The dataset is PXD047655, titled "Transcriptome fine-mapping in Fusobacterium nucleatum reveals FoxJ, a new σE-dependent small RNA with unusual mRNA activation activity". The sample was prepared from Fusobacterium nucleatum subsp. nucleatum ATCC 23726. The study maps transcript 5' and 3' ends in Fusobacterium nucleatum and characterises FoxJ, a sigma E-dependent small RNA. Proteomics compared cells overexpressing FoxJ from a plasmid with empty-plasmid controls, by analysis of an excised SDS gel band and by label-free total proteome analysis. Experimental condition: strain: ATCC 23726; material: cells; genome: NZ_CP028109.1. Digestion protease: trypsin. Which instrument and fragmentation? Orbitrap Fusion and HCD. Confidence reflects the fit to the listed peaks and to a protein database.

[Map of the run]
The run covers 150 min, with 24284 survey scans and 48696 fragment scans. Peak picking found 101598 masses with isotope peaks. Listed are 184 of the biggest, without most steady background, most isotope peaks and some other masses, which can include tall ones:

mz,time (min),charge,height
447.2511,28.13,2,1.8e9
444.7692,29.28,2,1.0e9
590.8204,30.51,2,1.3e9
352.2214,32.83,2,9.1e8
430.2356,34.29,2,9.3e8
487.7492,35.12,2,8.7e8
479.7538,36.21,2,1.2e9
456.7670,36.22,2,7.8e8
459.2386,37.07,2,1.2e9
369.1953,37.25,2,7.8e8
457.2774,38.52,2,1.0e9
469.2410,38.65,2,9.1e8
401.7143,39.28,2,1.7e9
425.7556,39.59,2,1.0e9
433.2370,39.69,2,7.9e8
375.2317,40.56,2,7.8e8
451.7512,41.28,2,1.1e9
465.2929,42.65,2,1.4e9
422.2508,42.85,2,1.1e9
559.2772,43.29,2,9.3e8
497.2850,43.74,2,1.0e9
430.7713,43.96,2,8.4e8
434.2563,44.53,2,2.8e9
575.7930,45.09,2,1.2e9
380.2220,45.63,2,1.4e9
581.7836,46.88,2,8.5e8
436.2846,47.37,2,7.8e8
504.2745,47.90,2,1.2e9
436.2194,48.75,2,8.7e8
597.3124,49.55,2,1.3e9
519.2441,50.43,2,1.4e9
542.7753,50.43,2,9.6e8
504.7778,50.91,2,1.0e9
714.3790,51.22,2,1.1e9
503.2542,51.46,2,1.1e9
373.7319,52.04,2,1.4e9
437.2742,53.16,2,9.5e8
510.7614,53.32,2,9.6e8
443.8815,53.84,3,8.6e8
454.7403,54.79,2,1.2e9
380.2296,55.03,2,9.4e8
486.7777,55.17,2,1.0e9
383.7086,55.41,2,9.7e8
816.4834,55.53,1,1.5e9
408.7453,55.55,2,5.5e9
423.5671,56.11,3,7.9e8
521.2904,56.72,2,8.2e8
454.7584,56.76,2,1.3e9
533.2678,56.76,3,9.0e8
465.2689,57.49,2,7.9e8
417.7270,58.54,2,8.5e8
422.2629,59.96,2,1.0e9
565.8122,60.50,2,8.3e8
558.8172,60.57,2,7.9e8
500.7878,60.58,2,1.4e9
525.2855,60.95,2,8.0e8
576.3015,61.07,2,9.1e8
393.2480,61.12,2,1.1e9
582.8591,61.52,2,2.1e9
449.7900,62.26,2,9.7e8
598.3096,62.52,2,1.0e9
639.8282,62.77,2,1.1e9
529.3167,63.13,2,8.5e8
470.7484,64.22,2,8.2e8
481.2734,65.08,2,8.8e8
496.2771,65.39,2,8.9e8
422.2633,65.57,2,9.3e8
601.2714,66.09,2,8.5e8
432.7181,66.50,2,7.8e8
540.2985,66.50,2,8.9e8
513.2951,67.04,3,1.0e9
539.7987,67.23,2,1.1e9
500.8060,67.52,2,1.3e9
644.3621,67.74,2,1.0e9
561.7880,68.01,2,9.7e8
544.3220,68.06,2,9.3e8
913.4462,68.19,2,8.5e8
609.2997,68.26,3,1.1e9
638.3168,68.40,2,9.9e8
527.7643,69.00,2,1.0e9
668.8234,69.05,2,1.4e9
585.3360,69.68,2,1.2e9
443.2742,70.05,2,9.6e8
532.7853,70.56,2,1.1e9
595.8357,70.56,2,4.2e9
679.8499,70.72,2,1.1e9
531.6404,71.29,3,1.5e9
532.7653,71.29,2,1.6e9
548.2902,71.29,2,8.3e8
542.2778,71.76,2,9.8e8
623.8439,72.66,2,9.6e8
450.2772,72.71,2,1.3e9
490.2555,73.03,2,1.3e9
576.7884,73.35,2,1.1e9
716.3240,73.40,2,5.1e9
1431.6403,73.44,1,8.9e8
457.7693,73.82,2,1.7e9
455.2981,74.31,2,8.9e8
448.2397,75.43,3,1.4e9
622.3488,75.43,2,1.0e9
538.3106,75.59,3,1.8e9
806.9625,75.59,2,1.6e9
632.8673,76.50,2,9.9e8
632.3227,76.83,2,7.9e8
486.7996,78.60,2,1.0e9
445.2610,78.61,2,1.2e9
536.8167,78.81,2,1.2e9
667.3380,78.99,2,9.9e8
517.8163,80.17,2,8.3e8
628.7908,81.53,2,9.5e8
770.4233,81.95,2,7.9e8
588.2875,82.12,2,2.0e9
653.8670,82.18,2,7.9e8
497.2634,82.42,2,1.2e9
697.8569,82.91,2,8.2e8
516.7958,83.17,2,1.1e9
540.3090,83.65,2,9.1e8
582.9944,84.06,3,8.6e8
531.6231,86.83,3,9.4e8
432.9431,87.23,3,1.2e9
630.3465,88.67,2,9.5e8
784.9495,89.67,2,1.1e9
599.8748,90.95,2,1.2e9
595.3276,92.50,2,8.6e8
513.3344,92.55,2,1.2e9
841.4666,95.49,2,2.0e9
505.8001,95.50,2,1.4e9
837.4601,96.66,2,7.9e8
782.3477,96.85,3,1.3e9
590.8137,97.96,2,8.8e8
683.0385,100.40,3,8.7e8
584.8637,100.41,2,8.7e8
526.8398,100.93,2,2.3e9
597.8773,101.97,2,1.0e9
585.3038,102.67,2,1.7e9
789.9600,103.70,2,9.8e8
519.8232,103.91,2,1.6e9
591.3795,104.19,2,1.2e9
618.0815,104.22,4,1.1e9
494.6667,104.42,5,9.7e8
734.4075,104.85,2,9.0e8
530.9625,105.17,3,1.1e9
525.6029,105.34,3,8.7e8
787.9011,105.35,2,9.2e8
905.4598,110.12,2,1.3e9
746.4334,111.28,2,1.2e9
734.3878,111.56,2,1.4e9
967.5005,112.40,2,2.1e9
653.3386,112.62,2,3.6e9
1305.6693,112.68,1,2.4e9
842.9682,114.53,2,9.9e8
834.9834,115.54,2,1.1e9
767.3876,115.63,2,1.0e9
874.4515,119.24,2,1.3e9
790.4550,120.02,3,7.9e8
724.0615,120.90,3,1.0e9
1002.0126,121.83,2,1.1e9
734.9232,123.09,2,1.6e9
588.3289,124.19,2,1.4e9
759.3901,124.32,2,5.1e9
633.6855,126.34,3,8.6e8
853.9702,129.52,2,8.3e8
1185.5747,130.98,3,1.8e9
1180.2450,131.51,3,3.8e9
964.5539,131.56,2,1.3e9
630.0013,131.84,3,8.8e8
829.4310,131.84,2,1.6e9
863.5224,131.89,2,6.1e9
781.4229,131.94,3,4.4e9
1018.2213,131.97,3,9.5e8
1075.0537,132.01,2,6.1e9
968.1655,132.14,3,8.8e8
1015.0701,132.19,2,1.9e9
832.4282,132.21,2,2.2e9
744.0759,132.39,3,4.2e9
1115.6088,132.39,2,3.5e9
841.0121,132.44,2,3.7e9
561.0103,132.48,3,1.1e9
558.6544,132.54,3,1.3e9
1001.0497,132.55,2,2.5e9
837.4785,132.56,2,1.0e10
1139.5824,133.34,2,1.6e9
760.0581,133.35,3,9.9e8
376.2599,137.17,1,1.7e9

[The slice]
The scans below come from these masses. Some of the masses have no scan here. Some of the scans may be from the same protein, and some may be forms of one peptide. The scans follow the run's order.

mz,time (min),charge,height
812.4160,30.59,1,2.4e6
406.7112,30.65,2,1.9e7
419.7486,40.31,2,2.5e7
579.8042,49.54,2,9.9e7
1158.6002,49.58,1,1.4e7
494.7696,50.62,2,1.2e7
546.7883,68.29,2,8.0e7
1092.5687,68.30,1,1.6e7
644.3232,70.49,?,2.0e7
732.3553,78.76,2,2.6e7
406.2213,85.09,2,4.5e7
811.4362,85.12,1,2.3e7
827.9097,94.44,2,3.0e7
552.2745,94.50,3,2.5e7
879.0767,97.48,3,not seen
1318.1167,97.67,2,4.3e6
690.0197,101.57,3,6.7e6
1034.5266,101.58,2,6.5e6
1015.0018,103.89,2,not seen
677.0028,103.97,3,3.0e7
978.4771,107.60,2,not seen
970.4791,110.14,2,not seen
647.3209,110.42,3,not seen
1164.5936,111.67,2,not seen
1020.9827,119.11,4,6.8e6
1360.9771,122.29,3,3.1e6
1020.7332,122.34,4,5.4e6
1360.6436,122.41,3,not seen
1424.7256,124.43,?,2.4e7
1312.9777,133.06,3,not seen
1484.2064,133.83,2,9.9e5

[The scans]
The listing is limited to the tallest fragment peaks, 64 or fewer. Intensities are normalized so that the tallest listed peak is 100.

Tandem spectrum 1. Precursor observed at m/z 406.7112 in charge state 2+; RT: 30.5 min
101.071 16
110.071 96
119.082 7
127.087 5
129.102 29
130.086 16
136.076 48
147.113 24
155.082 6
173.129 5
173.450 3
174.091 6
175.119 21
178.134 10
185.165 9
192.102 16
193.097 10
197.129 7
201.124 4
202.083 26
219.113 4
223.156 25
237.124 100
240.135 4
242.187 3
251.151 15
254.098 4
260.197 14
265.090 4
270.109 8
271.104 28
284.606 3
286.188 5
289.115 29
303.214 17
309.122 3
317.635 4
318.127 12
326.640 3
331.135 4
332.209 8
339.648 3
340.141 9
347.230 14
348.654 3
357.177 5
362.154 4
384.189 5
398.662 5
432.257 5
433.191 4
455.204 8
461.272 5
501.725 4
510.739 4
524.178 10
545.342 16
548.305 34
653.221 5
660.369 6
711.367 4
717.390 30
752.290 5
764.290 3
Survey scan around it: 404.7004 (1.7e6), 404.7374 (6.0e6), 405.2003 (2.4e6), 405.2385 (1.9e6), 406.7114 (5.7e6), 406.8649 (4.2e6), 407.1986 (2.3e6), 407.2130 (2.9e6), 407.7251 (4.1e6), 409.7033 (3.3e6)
Match: TYSNSLK, probability 99%
From: DNA-directed RNA polymerase subunit beta (rpoB, Q8RHI6)
Labelled peaks:
129.102  y1-H2O
130.086  y1-NH3
136.076  Imm-Y
147.113  y1
237.124  a2
242.187  y2-H2O
260.197  y2
271.104  internal SNS-H2O
289.115  internal SNS
347.230  y3
461.272  y4
548.305  y5
711.367  y6

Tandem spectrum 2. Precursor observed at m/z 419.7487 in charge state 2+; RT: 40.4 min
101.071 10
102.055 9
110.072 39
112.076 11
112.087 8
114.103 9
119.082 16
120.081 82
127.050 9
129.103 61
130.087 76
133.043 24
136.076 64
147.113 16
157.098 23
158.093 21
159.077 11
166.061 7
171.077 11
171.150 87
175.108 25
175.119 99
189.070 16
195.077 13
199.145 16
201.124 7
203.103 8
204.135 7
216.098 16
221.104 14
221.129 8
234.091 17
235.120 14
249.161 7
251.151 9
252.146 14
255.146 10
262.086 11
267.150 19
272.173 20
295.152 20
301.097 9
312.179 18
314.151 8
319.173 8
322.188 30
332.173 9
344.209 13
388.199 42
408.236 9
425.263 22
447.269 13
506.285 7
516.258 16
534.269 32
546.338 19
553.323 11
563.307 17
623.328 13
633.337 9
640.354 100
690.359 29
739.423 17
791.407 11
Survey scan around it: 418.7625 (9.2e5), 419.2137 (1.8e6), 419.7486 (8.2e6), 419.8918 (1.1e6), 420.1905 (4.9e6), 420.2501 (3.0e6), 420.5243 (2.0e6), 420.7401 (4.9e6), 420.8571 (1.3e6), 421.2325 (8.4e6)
Match: VVSQLHR, probability 99%
From: DNA-directed RNA polymerase subunit beta (rpoB, Q8RHI6)
Labelled peaks:
101.071  Imm-Q
110.072  Imm-H
112.087  Imm-R-NH3
158.093  y1-NH3
171.150  a2
175.119  y1
199.145  b2
295.152  y2-NH3
312.179  y2
408.236  y3-NH3
425.263  y3
553.323  y4
623.328  y5-NH3
640.354  y5
739.423  y6

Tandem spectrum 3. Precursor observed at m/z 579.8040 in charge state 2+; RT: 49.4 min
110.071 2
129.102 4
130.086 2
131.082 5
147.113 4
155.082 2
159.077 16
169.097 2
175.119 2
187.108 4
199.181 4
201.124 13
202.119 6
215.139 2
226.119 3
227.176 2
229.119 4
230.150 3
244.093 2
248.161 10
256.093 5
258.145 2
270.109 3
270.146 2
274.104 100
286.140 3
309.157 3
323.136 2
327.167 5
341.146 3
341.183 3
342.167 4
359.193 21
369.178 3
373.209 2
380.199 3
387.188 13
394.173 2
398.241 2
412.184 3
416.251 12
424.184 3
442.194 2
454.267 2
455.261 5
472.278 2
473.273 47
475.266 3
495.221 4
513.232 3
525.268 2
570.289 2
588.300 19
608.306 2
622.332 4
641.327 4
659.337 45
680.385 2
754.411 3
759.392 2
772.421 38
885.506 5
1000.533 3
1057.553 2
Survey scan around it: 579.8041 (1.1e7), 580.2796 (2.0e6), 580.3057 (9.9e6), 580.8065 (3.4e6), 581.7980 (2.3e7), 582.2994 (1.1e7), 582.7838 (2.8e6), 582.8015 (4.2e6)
Match: TGDIIADGPATK, probability 99%
From: a variant or close relative of DNA-directed RNA polymerase subunit beta (rpoB, Q8RHI6)
Labelled peaks:
129.102  y1-H2O
130.086  y1-NH3
131.082  a2
147.113  y1
155.082  internal GP
159.077  b2
169.097  internal PA
199.181  internal II-CO
201.124  internal DI-CO
226.119  internal GPA
227.176  internal II
229.119  internal DI
230.150  y2-H2O
244.093  internal ADG
248.161  y2
256.093  b3-H2O
270.109  internal DGP
270.146  internal PAT
274.104  b3
286.140  y6-NH3²⁺
327.167  internal GPAT
341.146  internal ADGP
359.193  a4
369.178  b4-H2O
387.188  b4
398.241  y4-H2O
416.251  y4
455.261  y5-H2O
473.273  y5
570.289  y6-H2O
588.300  y6
641.327  y7-H2O
659.337  y7
754.411  y8-H2O
772.421  y8
885.506  y9
1000.533  y10
1057.553  y11

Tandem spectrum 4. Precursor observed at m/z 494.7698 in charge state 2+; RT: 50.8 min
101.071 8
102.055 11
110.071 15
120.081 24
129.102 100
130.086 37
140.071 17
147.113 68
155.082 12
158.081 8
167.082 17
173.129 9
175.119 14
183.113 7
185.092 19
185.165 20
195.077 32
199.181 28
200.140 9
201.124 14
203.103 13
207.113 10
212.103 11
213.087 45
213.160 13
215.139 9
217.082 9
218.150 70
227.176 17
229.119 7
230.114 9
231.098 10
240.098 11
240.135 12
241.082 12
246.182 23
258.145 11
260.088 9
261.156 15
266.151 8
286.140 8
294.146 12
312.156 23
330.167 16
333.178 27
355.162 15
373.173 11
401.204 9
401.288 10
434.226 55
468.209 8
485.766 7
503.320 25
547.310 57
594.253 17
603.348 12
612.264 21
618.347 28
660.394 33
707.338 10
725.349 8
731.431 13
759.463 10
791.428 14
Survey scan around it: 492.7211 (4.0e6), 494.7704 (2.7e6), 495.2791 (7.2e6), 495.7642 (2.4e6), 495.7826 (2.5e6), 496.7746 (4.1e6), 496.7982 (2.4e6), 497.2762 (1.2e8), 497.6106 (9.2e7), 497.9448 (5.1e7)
Match: QELDGSIVK, probability 99%
From: DNA-directed RNA polymerase subunit beta (rpoB, Q8RHI6)
Labelled peaks:
101.071  a1
102.055  Imm-E
129.102  y1-H2O
130.086  y1-NH3
147.113  y1
215.139  y4-NH3²⁺
230.114  a2
240.098  b2-H2O
240.135  internal GSI-H2O
241.082  b2-NH3
246.182  y2
258.145  internal GSI
260.088  internal DGS
286.140  internal LDG
373.173  internal LDGS
468.209  b4-H2O
485.766  precursor-H2O²⁺
503.320  y5
612.264  b6-H2O
618.347  y6
725.349  b7-H2O
731.431  y7

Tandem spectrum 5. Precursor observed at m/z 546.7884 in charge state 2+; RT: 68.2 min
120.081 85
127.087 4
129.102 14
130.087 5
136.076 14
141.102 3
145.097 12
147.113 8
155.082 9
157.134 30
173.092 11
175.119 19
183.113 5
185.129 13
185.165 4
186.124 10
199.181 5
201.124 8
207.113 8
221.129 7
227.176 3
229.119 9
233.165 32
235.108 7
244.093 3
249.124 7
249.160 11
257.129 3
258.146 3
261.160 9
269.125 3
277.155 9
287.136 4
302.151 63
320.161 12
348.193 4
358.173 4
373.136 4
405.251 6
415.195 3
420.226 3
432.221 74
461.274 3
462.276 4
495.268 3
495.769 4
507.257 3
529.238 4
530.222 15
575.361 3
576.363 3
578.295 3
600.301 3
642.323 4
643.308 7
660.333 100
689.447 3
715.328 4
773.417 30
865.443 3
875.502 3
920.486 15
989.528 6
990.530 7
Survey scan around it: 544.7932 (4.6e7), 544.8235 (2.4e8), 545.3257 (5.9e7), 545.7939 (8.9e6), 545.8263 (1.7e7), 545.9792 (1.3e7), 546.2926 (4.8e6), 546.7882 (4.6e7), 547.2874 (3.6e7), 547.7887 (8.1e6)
Match: ATFIIN(+0.98)GAER, probability 98%
From: DNA-directed RNA polymerase subunit beta (rpoB, Q8RHI6)
Labelled peaks:
120.081  Imm-F
145.097  a2
155.082  b2-H2O
173.092  b2
175.119  y1
199.181  internal II-CO
201.124  internal IN(+0.98)-CO
221.129  internal TF-CO
227.176  internal II
229.119  internal IN(+0.98)
233.165  internal FI-CO
244.093  internal N(+0.98)GA
249.124  internal TF
261.160  internal FI
287.136  y2-NH3
302.151  b3-H2O
320.161  b3
358.173  y3-NH3
373.136  internal N(+0.98)GAE
415.195  y4-NH3
432.221  y4
529.238  y5-H2O
530.222  y5-NH3
642.323  y6-H2O
643.308  y6-NH3
660.333  y6
773.417  y7
920.486  y8

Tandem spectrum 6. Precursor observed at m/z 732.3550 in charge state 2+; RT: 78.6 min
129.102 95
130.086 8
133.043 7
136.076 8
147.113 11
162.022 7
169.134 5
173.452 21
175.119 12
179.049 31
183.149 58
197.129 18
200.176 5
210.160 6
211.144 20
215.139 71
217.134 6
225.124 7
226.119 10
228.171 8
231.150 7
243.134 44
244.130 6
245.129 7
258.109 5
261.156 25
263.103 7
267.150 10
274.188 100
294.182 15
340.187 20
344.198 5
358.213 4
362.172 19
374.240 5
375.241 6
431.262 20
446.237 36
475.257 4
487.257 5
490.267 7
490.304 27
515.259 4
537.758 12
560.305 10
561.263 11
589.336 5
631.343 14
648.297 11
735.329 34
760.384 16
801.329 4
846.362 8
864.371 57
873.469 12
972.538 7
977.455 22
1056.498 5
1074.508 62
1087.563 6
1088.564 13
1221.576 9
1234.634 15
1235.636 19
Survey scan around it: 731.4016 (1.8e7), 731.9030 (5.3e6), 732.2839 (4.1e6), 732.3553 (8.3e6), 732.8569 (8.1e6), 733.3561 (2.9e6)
Match: EIFPIESSN(+0.98)GDVR, probability 99%
From: DNA-directed RNA polymerase subunit beta (rpoB, Q8RHI6)
Labelled peaks:
175.119  y1
183.149  internal PI-CO
211.144  internal PI
215.139  a2
217.134  internal FP-CO
225.124  b2-H2O
243.134  b2
245.129  internal FP
274.188  y2
340.187  internal PIE
358.213  internal IFP
446.237  y4
487.257  b4
537.758  y10²⁺
561.263  y5
648.297  y6
735.329  y7
846.362  y8-H2O
864.371  y8
977.455  y9
1056.498  y10-H2O
1074.508  y10
1221.576  y11

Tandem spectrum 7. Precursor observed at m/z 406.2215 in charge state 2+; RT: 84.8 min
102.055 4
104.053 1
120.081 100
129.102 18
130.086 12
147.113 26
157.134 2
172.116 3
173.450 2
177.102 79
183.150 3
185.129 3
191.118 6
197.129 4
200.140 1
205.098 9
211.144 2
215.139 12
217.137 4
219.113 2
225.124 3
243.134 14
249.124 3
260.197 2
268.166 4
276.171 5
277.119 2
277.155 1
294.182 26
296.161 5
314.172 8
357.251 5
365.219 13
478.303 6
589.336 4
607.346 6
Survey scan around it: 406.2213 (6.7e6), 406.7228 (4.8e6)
Match: GFELAFK, probability 99%
From: DNA-directed RNA polymerase subunit beta (rpoB, Q8RHI6)
Labelled peaks:
102.055  Imm-E
120.081  Imm-F
129.102  y1-H2O
130.086  y1-NH3
147.113  y1
157.134  internal LA-CO
177.102  a2
185.129  internal LA
191.118  internal AF-CO
205.098  b2
215.139  internal EL-CO
219.113  internal AF
225.124  internal EL-H2O
243.134  internal EL
249.124  internal FE-CO
276.171  y2-H2O
277.119  internal FE
277.155  y2-NH3
294.182  y2
296.161  internal ELA-H2O
314.172  internal ELA
365.219  y3
478.303  y4
589.336  y5-H2O
607.346  y5

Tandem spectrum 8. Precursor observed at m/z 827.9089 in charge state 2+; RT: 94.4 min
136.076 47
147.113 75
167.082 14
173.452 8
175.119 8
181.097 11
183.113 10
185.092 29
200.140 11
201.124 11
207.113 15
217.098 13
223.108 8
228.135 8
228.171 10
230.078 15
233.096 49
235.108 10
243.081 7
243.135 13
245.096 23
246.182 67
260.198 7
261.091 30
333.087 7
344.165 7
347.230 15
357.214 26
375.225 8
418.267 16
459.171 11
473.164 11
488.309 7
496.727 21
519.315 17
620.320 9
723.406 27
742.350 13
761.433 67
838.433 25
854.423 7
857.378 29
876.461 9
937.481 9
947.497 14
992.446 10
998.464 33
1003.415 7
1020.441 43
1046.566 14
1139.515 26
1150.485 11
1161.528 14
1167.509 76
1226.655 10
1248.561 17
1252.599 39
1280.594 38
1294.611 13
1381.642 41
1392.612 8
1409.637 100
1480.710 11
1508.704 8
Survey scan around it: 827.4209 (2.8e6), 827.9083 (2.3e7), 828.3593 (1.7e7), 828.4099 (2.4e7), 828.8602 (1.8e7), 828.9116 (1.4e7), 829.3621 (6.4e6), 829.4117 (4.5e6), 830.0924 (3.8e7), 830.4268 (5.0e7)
Match: DNNEIRDYFLEVK, probability 99%
From: DNA-directed RNA polymerase subunit beta (rpoB, Q8RHI6)
Labelled peaks:
136.076  Imm-Y
147.113  y1
228.171  y2-H2O
230.078  b2
243.135  internal EI
246.182  y2
357.214  y3-H2O
375.225  y3
473.164  b4
488.309  y4
742.350  b6
857.378  b7
992.446  a8
1003.415  b8-NH3
1020.441  b8
1139.515  a9
1150.485  b9-NH3
1167.509  b9
1252.599  a10
1280.594  b10
1381.642  a11
1392.612  b11-NH3
1409.637  b11
1480.710  a12
1508.704  b12
Probably co-isolated: EMFSYC(+57.02)DGFTASLK (2+), giving y2 260.198, b2 261.091, y3 347.230, y4 418.267, y5 519.315, y7 723.406, y8 838.433, y9 998.464, y10 1161.528, y11 1248.561

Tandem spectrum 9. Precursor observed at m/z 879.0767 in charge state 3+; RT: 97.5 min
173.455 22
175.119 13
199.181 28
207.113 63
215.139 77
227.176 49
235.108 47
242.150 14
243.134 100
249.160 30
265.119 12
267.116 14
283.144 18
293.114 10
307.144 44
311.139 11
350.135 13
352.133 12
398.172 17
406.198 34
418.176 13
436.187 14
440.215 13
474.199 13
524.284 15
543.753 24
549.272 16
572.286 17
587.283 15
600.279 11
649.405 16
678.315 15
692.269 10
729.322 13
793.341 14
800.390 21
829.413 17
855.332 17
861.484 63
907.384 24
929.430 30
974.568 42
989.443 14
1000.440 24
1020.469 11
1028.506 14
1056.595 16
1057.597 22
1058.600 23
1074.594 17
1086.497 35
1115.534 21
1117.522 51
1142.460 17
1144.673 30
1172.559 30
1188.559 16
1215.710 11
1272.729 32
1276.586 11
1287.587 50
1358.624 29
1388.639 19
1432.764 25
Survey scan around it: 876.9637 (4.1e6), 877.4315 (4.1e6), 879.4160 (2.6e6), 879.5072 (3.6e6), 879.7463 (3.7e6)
Match: LEYIGYELHEAEAPLNDELEC(+57.02)K, probability 99%
From: DNA-directed RNA polymerase subunit beta (rpoB, Q8RHI6)
Labelled peaks:
215.139  a2
243.134  b2
307.144  y2
350.135  internal GYE
406.198  b3
418.176  y3-H2O
436.187  y3
440.215  internal PLND
549.272  y4
678.315  y5
793.341  y6
907.384  y7
1020.469  y8
1117.522  y9
1188.559  y10
1388.639  y12
Probably co-isolated: ILVC(+57.02)GAGILPDNFIKK (2+), giving b2 227.176, y5 649.405, y7 861.484, y8 974.568, y10 1144.673, y11 1215.710, y12 1272.729, y13 1432.764

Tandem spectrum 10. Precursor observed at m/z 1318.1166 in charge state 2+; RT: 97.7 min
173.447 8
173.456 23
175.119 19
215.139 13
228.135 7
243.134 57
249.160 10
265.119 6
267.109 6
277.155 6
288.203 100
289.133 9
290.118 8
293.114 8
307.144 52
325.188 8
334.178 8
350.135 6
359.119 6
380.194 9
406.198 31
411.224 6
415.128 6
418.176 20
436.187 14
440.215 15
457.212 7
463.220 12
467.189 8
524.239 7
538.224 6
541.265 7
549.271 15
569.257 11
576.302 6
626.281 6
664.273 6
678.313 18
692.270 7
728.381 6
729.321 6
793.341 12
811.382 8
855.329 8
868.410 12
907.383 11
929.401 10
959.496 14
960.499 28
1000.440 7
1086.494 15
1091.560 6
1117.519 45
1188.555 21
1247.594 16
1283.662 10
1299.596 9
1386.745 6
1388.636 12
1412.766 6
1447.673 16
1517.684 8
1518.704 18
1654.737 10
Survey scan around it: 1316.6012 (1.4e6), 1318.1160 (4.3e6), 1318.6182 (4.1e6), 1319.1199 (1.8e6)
The same neutral mass as scan 9, at another charge and at about the same time. Recurring here: scan 9's y3, y4, y5, y6, y7, y9, y10 and y12.
Match: LEYIGYELHEAEAPLNDELEC(+57.02)K, probability 99%
From: DNA-directed RNA polymerase subunit beta (rpoB, Q8RHI6)
Labelled peaks:
215.139  a2
228.135  internal LN
243.134  b2
249.160  internal YI-CO
265.119  internal EY-CO
267.109  internal HE
277.155  internal YI
289.133  y2-H2O
290.118  y2-NH3
293.114  internal EY
307.144  y2
325.188  internal PLN
334.178  internal YIG
350.135  internal GYE
359.119  internal NDE
380.194  internal ELH
406.198  b3
411.224  internal EAPL
418.176  y3-H2O
436.187  y3
440.215  internal PLND
463.220  internal EYIG
467.189  internal HEAE
549.271  y4
569.257  internal PLNDE
576.302  b5
678.313  y5
793.341  y6
868.410  b7
907.383  y7
1117.519  y9
1188.555  y10
1247.594  b10
1299.596  y11-H2O
1388.636  y12
1447.673  b12
1517.684  y13
1518.704  b13
1654.737  y14

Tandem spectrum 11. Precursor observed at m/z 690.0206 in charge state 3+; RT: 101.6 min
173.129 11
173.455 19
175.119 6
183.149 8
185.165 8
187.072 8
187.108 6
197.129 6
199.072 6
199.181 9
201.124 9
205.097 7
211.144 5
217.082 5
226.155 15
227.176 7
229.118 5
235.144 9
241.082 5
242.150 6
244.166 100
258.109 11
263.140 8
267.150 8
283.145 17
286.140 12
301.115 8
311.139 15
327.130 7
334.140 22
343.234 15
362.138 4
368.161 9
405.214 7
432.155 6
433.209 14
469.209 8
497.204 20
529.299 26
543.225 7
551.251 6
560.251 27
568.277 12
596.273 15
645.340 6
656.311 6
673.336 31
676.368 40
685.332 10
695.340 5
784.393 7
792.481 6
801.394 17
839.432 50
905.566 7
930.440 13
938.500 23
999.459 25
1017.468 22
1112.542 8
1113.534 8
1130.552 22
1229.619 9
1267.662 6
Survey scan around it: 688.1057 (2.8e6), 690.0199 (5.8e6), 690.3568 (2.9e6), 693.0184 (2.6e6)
Match: KMGNEIQESLVYFGEVPK, probability 99%
From: DNA-directed RNA polymerase subunit beta (rpoB, Q8RHI6)
Labelled peaks:
173.129  internal SL-CO
187.072  internal GE
197.129  internal VP
199.072  internal ES-H2O
201.124  internal SL
205.097  internal FG
217.082  internal ES
226.155  y2-H2O
229.118  internal EV
235.144  internal VY-CO
242.150  internal IQ
244.166  y2
258.109  internal QE
263.140  internal VY
283.145  internal YF-CO
286.140  internal GEV
301.115  internal GNE
311.139  internal YF
334.140  internal FGE
343.234  y3
368.161  internal YFG
432.155  internal MGNE
433.209  internal FGEV
497.204  internal YFGE
529.299  y5
543.225  b5-NH3
560.251  b5
645.340  a6
656.311  b6-NH3
673.336  b6
676.368  y6
801.394  b7
839.432  y7
930.440  b8
938.500  y8
999.459  b9-H2O
1017.468  b9
1112.542  b10-H2O
1113.534  b10-NH3
1130.552  b10
1229.619  b11
1267.662  y11

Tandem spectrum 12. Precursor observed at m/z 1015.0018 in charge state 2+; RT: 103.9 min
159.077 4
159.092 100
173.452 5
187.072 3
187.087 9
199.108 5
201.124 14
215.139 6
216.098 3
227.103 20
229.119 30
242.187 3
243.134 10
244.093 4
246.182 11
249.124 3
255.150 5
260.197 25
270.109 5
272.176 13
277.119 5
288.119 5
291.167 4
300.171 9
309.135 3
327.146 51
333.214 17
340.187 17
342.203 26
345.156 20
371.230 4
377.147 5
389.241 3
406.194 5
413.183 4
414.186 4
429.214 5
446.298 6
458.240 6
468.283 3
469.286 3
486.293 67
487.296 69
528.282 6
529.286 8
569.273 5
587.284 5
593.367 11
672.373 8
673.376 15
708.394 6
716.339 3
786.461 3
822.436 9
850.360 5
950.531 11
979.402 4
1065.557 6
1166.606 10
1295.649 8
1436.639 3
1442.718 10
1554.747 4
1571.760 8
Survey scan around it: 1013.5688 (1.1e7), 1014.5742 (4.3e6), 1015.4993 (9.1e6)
Match: GTWLEFETDKNDFLSVK, probability 99%
From: DNA-directed RNA polymerase subunit beta (rpoB, Q8RHI6)
Labelled peaks:
159.077  b2
159.092  Imm-W
201.124  internal LS
215.139  internal LE-CO
243.134  internal LE
246.182  y2
249.124  internal EF-CO
272.176  internal WL-CO
277.119  internal EF
300.171  internal WL
327.146  b3-H2O
333.214  y3
345.156  b3
377.147  internal NDF
429.214  internal WLE
446.298  y4
458.240  b4
569.273  b5-H2O
587.284  b5
593.367  y5
708.394  y6
716.339  b6-H2O
822.436  y7
950.531  y8
1065.557  y9
1166.606  y10
1295.649  y11
1436.639  b12
1442.718  y12
1554.747  y13-NH3
1571.760  y13

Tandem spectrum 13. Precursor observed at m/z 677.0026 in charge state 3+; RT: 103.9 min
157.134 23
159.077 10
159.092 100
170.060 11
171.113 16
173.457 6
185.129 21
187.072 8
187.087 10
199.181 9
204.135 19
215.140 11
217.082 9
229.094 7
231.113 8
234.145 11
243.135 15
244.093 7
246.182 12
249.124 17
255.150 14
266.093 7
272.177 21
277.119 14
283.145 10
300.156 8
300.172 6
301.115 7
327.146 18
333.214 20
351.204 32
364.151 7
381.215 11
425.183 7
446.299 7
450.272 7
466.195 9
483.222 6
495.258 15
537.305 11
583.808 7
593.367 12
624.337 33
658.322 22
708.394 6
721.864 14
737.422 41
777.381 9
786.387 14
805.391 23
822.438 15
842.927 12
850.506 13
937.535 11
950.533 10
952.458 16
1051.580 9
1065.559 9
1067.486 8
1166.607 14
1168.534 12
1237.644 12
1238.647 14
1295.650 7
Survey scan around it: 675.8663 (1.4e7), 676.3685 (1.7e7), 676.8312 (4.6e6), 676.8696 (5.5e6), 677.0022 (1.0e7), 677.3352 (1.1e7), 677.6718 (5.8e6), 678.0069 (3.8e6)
Same neutral mass as scan 12, in a different charge state and at about the same time. Shared peaks include scan 12's y4, y5, y6, y7, y8, y9, y10 and y11.
Match: GTWLEFETDKNDFLSVK, probability 99%
From: DNA-directed RNA polymerase subunit beta (rpoB, Q8RHI6)
Labelled peaks:
159.077  b2
159.092  Imm-W
215.140  y4-NH3²⁺
246.182  y2
327.146  b3-H2O
333.214  y3
446.299  y4
583.808  y10²⁺
593.367  y5
708.394  y6
721.864  y12²⁺
777.381  y13-H2O²⁺
786.387  y13²⁺
822.438  y7
842.927  y14²⁺
950.533  y8
1065.559  y9
1166.607  y10
1295.650  y11
Probably co-isolated: LATDFFYNFSK (2+), giving b2 185.129, y2 234.145, y3 381.215, y4 495.258, y5 658.322, y6 805.391, y7 952.458, y8 1067.486, y9 1168.534

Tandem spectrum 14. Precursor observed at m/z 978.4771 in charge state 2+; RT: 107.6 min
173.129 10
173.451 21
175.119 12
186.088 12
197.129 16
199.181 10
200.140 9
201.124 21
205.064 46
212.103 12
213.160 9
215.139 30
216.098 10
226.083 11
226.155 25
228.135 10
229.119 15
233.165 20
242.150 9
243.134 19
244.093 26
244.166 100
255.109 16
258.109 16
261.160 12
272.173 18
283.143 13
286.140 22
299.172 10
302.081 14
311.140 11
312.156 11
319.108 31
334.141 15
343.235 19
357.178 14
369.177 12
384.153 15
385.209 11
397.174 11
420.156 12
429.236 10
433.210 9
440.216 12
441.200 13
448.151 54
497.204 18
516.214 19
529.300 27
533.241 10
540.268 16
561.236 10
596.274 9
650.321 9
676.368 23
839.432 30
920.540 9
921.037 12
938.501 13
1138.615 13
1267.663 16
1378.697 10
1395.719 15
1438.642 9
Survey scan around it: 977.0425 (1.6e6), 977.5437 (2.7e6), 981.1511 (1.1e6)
Compared with scan 11, the neutral mass is about 112.10 Da lighter. Shared peaks include that scan's y2, y3, y5, y6, y7, y8 and y11. Moved by the same mass: that scan's b5 to 448.151 (b4 here), b6 to 561.236 (b5 here).
Match: M(+15.99)GNEIQESLVYFGEVPK, probability 99%
From: DNA-directed RNA polymerase subunit beta (rpoB, Q8RHI6)
Labelled peaks:
205.064  b2
226.155  y2-H2O
244.166  y2
255.109  b3-CH4SO
286.140  internal GEV
302.081  b3-NH3
319.108  b3
334.141  internal FGE
343.235  y3
357.178  internal NEI
384.153  b4-CH4SO
420.156  a4
429.236  internal ESLV
433.210  internal FGEV
448.151  b4
497.204  internal YFGE
529.300  y5
533.241  a5
561.236  b5
676.368  y6
839.432  y7
938.501  y8
1138.615  y10
1267.663  y11
1378.697  y12-NH3
1395.719  y12

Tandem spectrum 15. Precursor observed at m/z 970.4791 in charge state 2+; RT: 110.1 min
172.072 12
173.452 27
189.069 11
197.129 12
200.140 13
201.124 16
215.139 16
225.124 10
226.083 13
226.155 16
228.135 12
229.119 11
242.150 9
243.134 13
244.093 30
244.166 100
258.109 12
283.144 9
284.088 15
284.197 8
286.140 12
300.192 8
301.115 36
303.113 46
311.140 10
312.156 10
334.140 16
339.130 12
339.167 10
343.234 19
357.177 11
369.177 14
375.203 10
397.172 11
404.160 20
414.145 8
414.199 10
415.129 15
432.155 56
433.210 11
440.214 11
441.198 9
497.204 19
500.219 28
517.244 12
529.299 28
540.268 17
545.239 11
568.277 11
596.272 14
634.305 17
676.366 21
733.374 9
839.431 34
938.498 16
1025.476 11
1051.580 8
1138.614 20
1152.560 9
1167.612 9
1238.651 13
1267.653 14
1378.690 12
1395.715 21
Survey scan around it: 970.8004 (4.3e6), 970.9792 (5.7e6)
Relative to scan 14, this peptide measures about 16.00 Da lighter. Recurring here: scan 14's y3, y5, y6, y7, y8, y10, y11 and y12. Moved by the same mass: that scan's b2 to 189.069, b3 to 303.113, b4 to 432.155, b5 to 545.239.
Match: MGNEIQESLVYFGEVPK, probability 99%
From: DNA-directed RNA polymerase subunit beta (rpoB, Q8RHI6)
Labelled peaks:
172.072  internal GN
189.069  b2
197.129  internal VP
201.124  internal SL
215.139  internal EI-CO
225.124  internal EI-H2O
226.083  internal NE-H2O
226.155  y2-H2O
229.119  internal EV
242.150  internal IQ
243.134  internal EI
244.093  internal NE
244.166  y2
258.109  internal QE
283.144  internal YF-CO
286.140  internal GEV
300.192  internal SLV
301.115  internal GNE
303.113  b3
311.140  internal YF
334.140  internal FGE
339.167  internal NEI-H2O
343.234  y3
357.177  internal NEI
404.160  a4
414.145  b4-H2O
414.199  internal GNEI
415.129  b4-NH3
432.155  b4
433.210  internal FGEV
497.204  internal YFGE
517.244  a5
529.299  y5
545.239  b5
676.366  y6
839.431  y7
938.498  y8
1051.580  y9
1138.614  y10
1267.653  y11
1378.690  y12-NH3
1395.715  y12

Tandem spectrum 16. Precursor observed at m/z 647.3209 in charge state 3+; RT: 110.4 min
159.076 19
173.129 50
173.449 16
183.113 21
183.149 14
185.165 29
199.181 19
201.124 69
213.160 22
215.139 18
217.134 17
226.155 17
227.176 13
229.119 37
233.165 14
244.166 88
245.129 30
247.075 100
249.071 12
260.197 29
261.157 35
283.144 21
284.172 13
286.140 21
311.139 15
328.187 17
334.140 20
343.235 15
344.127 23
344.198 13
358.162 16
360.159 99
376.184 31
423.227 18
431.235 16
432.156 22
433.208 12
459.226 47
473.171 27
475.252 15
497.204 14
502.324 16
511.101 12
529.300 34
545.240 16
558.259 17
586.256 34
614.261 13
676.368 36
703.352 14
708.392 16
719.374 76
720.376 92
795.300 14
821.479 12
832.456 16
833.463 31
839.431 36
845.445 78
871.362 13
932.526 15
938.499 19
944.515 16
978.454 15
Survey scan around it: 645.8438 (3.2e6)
Same neutral mass as scan 15, in a different charge state and at about the same time. Shared peaks include that scan's b4, b5, y2, y3, y5, y6, y7 and y8.
Match: MGNEIQESLVYFGEVPK, probability 99%
From: DNA-directed RNA polymerase subunit beta (rpoB, Q8RHI6)
Labelled peaks:
226.155  y2-H2O
244.166  y2
343.235  y3
432.156  b4
529.300  y5
545.240  b5
676.368  y6
839.431  y7
871.362  b8-H2O
938.499  y8

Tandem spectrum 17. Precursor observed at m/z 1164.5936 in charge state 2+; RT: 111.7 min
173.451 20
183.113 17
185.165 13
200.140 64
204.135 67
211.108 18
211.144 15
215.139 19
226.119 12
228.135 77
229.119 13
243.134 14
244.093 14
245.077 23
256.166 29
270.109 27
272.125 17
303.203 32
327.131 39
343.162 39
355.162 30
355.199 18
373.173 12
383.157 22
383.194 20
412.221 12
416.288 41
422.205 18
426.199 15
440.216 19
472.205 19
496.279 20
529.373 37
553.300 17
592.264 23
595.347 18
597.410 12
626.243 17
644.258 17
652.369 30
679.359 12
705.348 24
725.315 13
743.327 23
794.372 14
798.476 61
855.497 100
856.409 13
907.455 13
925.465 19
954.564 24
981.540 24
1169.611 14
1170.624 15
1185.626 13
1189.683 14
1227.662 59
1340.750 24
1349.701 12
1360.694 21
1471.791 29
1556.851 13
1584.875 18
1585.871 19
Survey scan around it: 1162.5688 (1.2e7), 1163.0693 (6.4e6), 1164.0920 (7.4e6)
Match: NLDENGVIM(+15.99)VGSEVGPGDILVGK, probability 99%
From: a variant or close relative of DNA-directed RNA polymerase subunit beta (rpoB, Q8RHI6)
Labelled peaks:
200.140  a2
204.135  y2
211.108  b2-NH3
228.135  b2
229.119  internal LD
244.093  internal EN
245.077  internal DE
270.109  internal PGD
303.203  y3
327.131  internal GPGD
343.162  b3
373.173  internal VGSE
383.194  internal EVGP
416.288  y4
472.205  b4
496.279  internal PGDIL
529.373  y5
595.347  internal PGDILV
626.243  b6-NH3
725.315  b7-NH3
798.476  y8
855.497  y9
954.564  y10
1227.662  y13

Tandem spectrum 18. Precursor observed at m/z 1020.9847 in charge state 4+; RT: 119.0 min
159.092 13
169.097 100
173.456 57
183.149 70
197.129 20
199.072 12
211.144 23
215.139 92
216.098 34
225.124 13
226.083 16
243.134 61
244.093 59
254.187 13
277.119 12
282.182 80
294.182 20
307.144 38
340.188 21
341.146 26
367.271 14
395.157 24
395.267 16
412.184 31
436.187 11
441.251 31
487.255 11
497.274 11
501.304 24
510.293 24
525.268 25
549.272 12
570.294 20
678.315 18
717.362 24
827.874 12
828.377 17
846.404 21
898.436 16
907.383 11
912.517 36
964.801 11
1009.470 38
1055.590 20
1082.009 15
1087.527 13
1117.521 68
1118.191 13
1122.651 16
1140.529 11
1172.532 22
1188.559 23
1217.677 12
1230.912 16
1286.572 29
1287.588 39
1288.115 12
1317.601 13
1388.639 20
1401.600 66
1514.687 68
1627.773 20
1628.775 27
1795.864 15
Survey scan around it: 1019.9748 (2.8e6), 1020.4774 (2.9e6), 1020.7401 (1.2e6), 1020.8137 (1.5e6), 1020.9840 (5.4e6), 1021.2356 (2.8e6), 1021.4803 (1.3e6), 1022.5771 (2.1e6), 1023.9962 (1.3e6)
Match: EIFPIESSN(+0.98)GDVRLEYIGYELHEAEAPLNDELEC(+57.02)K as its M+1 isotope, probability 80%; else EIFPIESSNGDVRLEYIGYELHEAEAPLNDELEC(+57.02)K as its M+2 isotope, probability 10%
From: DNA-directed RNA polymerase subunit beta (rpoB, Q8RHI6)
Labelled peaks, taking the likeliest candidate:
215.139  a2
225.124  b2-H2O
243.134  b2
282.182  internal APL
307.144  y2
340.188  internal PIE
436.187  y3
487.255  b4
549.272  y4
678.315  y5
827.874  y14²⁺
828.377  y14²⁺ M+1
907.383  y7
964.801  b25³⁺
1117.521  y9
1188.559  y10
1230.912  y32³⁺
1317.601  y11
1388.639  y12

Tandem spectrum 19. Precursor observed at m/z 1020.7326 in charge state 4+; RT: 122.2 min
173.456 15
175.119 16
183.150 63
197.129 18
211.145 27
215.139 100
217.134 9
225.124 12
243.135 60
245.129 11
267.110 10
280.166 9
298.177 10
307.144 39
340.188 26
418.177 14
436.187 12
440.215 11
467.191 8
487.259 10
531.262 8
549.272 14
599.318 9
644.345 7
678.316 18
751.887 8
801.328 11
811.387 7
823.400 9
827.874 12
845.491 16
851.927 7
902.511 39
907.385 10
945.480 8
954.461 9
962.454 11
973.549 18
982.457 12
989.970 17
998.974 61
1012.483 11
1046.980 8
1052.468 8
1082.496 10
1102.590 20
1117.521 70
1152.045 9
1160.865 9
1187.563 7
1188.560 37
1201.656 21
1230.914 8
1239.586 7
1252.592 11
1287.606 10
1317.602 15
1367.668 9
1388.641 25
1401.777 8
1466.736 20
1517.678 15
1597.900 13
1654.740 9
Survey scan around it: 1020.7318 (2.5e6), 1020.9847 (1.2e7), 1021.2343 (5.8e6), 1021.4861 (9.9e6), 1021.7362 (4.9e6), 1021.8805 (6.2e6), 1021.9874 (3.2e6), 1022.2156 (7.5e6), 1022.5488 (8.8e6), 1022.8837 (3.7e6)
Compared with scan 10, this peptide measures about 1444.68 Da heavier. The peaks in common include scan 10's y4, y5, y7, y9, y10, y12, y13 and y14.
Match: EIFPIESSN(+0.98)GDVRLEYIGYELHEAEAPLNDELEC(+57.02)K, probability 65%
From: DNA-directed RNA polymerase subunit beta (rpoB, Q8RHI6), if the peptide is right
Labelled peaks:
183.150  internal PI-CO
211.145  internal PI
215.139  a2
217.134  internal FP-CO
225.124  b2-H2O
243.135  b2
245.129  internal FP
267.110  internal HE
307.144  y2
340.188  internal PIE
418.177  y3-H2O
436.187  y3
440.215  internal PLND
467.191  internal HEAE
487.259  b4
531.262  y4-H2O
549.272  y4
678.316  y5
827.874  y14²⁺
907.385  y7
1117.521  y9
1160.865  y30³⁺
1188.560  y10
1230.914  y32³⁺
1317.602  y11
1388.641  y12
1517.678  y13
1654.740  y14

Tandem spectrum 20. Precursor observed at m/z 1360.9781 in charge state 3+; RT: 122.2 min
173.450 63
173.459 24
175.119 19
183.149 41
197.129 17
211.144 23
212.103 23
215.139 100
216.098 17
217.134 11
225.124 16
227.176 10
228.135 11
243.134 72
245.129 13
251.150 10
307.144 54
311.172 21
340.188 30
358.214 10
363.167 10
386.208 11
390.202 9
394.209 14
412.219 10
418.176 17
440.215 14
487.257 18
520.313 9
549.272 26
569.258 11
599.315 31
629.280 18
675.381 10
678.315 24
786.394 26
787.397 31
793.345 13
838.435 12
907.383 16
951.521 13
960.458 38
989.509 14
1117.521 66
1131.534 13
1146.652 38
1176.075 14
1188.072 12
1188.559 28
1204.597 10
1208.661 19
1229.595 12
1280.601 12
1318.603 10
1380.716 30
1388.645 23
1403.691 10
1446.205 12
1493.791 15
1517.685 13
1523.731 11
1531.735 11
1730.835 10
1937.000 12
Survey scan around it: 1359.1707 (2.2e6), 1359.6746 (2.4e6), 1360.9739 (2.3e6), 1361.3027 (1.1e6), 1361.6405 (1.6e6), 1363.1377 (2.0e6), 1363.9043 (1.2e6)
Match: EIFPIESSNGDVRLEYIGYELHEAEAPLNDELEC(+57.02)K as its M+2 isotope, probability 45%; else EIFPIESSN(+0.98)GDVRLEYIGYELHEAEAPLNDELEC(+57.02)K as its M+1 isotope, probability 45%
From: DNA-directed RNA polymerase subunit beta (rpoB, Q8RHI6)
Labelled peaks, taking the likeliest candidate:
215.139  a2
225.124  b2-H2O
243.134  b2
307.144  y2
340.188  internal PIE
358.214  internal IFP
390.202  b3
418.176  y3-H2O
440.215  internal PLND
487.257  b4
549.272  y4
569.258  internal PLNDE
678.315  y5
793.345  y6
907.383  y7
1117.521  y9
1188.559  y10
1204.597  b21-NH3²⁺
1388.645  y12
1446.205  b25²⁺
1517.685  y13
1531.735  y26²⁺

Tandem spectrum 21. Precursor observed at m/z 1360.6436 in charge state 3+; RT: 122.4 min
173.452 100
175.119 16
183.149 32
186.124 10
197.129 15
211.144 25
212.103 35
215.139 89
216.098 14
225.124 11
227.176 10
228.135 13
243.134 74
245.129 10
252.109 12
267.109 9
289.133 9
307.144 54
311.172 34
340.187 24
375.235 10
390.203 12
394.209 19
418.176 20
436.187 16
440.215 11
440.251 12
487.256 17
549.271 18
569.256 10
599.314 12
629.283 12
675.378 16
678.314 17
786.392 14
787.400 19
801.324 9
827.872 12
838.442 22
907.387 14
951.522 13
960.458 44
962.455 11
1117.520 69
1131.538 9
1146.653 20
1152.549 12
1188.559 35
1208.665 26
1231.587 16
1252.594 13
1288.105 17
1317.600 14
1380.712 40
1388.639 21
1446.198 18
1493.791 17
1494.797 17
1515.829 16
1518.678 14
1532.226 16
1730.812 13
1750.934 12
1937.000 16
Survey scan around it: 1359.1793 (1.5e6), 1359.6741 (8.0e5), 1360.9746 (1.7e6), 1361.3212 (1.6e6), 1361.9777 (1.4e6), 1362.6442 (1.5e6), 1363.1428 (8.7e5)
Match: EIFPIESSNGDVR(+0.98)LEYIGYELHEAEAPLNDELEC(+57.02)K, probability 20%; else EIFPIESSN(+0.98)GDVRLEYIGYELHEAEAPLNDELEC(+57.02)K, probability 10%
From: DNA-directed RNA polymerase subunit beta (rpoB, Q8RHI6), if the peptide is right
Labelled peaks, taking the likeliest candidate:
215.139  a2
225.124  b2-H2O
243.134  b2
289.133  y2-H2O
307.144  y2
340.187  internal PIE
390.203  b3
418.176  y3-H2O
436.187  y3
440.215  internal PLND
487.256  b4
549.271  y4
569.256  internal PLNDE
678.314  y5
827.872  y14²⁺
907.387  y7
1117.520  y9
1188.559  y10
1317.600  y11
1388.639  y12
1446.198  y24²⁺
1532.226  y26²⁺

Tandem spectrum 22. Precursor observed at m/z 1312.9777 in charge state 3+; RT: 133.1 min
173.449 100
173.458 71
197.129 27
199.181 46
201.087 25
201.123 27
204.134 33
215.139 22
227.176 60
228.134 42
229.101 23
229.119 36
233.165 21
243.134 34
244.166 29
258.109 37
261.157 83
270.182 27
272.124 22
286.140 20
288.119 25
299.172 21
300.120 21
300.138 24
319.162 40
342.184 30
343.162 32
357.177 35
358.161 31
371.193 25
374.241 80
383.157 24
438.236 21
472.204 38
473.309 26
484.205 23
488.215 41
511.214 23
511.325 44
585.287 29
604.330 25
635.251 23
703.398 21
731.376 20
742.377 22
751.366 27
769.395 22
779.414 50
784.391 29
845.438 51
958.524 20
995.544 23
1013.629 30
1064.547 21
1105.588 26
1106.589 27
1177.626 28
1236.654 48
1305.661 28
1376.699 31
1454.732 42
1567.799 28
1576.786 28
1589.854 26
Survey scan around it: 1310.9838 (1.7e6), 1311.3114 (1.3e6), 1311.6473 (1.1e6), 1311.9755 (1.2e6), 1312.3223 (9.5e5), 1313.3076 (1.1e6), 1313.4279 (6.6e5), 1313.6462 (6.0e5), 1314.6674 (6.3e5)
Match: QELDGSIVKEDILDEETGEFIAEAEAFINEEVINK, probability 90%
From: DNA-directed RNA polymerase subunit beta (rpoB, Q8RHI6)
Labelled peaks:
258.109  b2
261.157  y2
272.124  internal AEA
286.140  internal LDG
288.119  internal ETG
357.177  internal INE
358.161  internal ELD
371.193  b3
374.241  y3
472.204  internal NEEV
473.309  y4
769.395  b14-H2O²⁺
845.438  y7
958.524  y8
1105.588  y9
1106.589  y9 M+1
1305.661  y11
1376.699  y12
1576.786  y14

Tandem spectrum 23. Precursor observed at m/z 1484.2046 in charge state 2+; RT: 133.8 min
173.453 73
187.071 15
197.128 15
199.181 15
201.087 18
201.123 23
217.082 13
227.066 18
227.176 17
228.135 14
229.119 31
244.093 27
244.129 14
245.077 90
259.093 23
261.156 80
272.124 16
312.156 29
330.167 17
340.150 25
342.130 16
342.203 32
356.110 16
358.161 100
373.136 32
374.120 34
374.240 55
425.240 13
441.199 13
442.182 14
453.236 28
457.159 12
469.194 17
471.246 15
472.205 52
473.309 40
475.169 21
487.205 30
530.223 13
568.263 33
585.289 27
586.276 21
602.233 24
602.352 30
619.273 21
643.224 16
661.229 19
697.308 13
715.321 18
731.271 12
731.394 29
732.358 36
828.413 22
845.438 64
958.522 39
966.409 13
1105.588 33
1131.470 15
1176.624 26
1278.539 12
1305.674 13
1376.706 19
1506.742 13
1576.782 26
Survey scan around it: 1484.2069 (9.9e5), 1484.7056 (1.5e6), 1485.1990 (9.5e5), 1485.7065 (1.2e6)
Against scan 22, this peptide measures about 969.52 Da lighter. The peaks in common include that scan's y3, y4, y7, y8, y9, y11, y12 and y14.
Match: EDILDEETGEFIAEAEAFINEEVINK, probability 99%
From: DNA-directed RNA polymerase subunit beta (rpoB, Q8RHI6)
Labelled peaks:
187.071  internal GE
199.181  internal IL-CO
201.087  internal AE
201.123  internal DI-CO
217.082  a2
227.066  b2-H2O
227.176  internal IL
228.135  internal IN
229.119  internal DI
244.093  internal NE
244.129  y2-NH3
245.077  b2
259.093  internal EE
261.156  y2
272.124  internal AEA
330.167  a3
340.150  b3-H2O
342.203  internal DIL
356.110  internal DEE-H2O
358.161  b3
373.136  internal NEE
374.120  internal DEE
374.240  y3
453.236  b4-H2O
471.246  b4
472.205  internal NEEV
473.309  y4
475.169  internal DEET
487.205  internal LDEE
568.263  b5-H2O
586.276  b5
602.352  y5
697.308  b6-H2O
715.321  b6
731.394  y6
828.413  y7-NH3
845.438  y7
958.522  y8
1105.588  y9
1131.470  b10
1176.624  y10
1278.539  b11
1305.674  y11
1376.706  y12
1576.782  y14

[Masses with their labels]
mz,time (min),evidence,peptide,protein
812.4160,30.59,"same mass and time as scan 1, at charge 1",TYSNSLK,rpoB
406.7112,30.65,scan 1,TYSNSLK,rpoB
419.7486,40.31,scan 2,VVSQLHR,rpoB
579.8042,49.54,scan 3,TGDIIADGPATK,a variant or close relative of rpoB
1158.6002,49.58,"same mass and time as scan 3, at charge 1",TGDIIADGPATK,a variant or close relative of rpoB
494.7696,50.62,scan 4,QELDGSIVK,rpoB
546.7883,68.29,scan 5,ATFIIN(+0.98)GAER,rpoB
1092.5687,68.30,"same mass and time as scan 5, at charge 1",ATFIIN(+0.98)GAER,rpoB
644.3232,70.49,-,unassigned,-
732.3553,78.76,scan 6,EIFPIESSN(+0.98)GDVR,rpoB
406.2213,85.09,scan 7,GFELAFK,rpoB
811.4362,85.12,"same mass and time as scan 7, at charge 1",GFELAFK,rpoB
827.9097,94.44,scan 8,DNNEIRDYFLEVK,rpoB
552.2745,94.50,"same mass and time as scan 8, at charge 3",DNNEIRDYFLEVK,rpoB
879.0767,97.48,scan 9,LEYIGYELHEAEAPLNDELEC(+57.02)K,rpoB
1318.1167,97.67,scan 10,LEYIGYELHEAEAPLNDELEC(+57.02)K,rpoB
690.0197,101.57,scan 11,KMGNEIQESLVYFGEVPK,rpoB
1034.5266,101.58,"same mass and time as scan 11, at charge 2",KMGNEIQESLVYFGEVPK,rpoB
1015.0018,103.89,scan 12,GTWLEFETDKNDFLSVK,rpoB
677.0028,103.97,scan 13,GTWLEFETDKNDFLSVK,rpoB
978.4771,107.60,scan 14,M(+15.99)GNEIQESLVYFGEVPK,rpoB
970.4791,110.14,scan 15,MGNEIQESLVYFGEVPK,rpoB
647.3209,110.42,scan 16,MGNEIQESLVYFGEVPK,rpoB
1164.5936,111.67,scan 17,NLDENGVIM(+15.99)VGSEVGPGDILVGK,a variant or close relative of rpoB
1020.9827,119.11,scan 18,EIFPIESSN(+0.98)GDVRLEYIGYELHEAEAPLNDELEC(+57.02)K as its M+1 isotope (uncertain),rpoB
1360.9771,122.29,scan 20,EIFPIESSNGDVRLEYIGYELHEAEAPLNDELEC(+57.02)K as its M+2 isotope (uncertain),rpoB
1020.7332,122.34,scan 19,EIFPIESSN(+0.98)GDVRLEYIGYELHEAEAPLNDELEC(+57.02)K (uncertain),"rpoB, if the peptide is right"
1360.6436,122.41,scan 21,EIFPIESSNGDVR(+0.98)LEYIGYELHEAEAPLNDELEC(+57.02)K (only a guess),"rpoB, if the peptide is right"
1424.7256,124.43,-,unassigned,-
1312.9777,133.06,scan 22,QELDGSIVKEDILDEETGEFIAEAEAFINEEVINK,rpoB
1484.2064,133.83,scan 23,EDILDEETGEFIAEAEAFINEEVINK,rpoB

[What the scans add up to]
- Scans 1, 2, 3, 4, 5, 6, 7, 8, 9, 10, 11, 12, 13, 14, 15, 16, 17, 18, 20, 22 and 23: 16 peptides of DNA-directed RNA polymerase subunit beta (rpoB, Q8RHI6) or of its close relatives. Scans 19 and 21 may belong here too.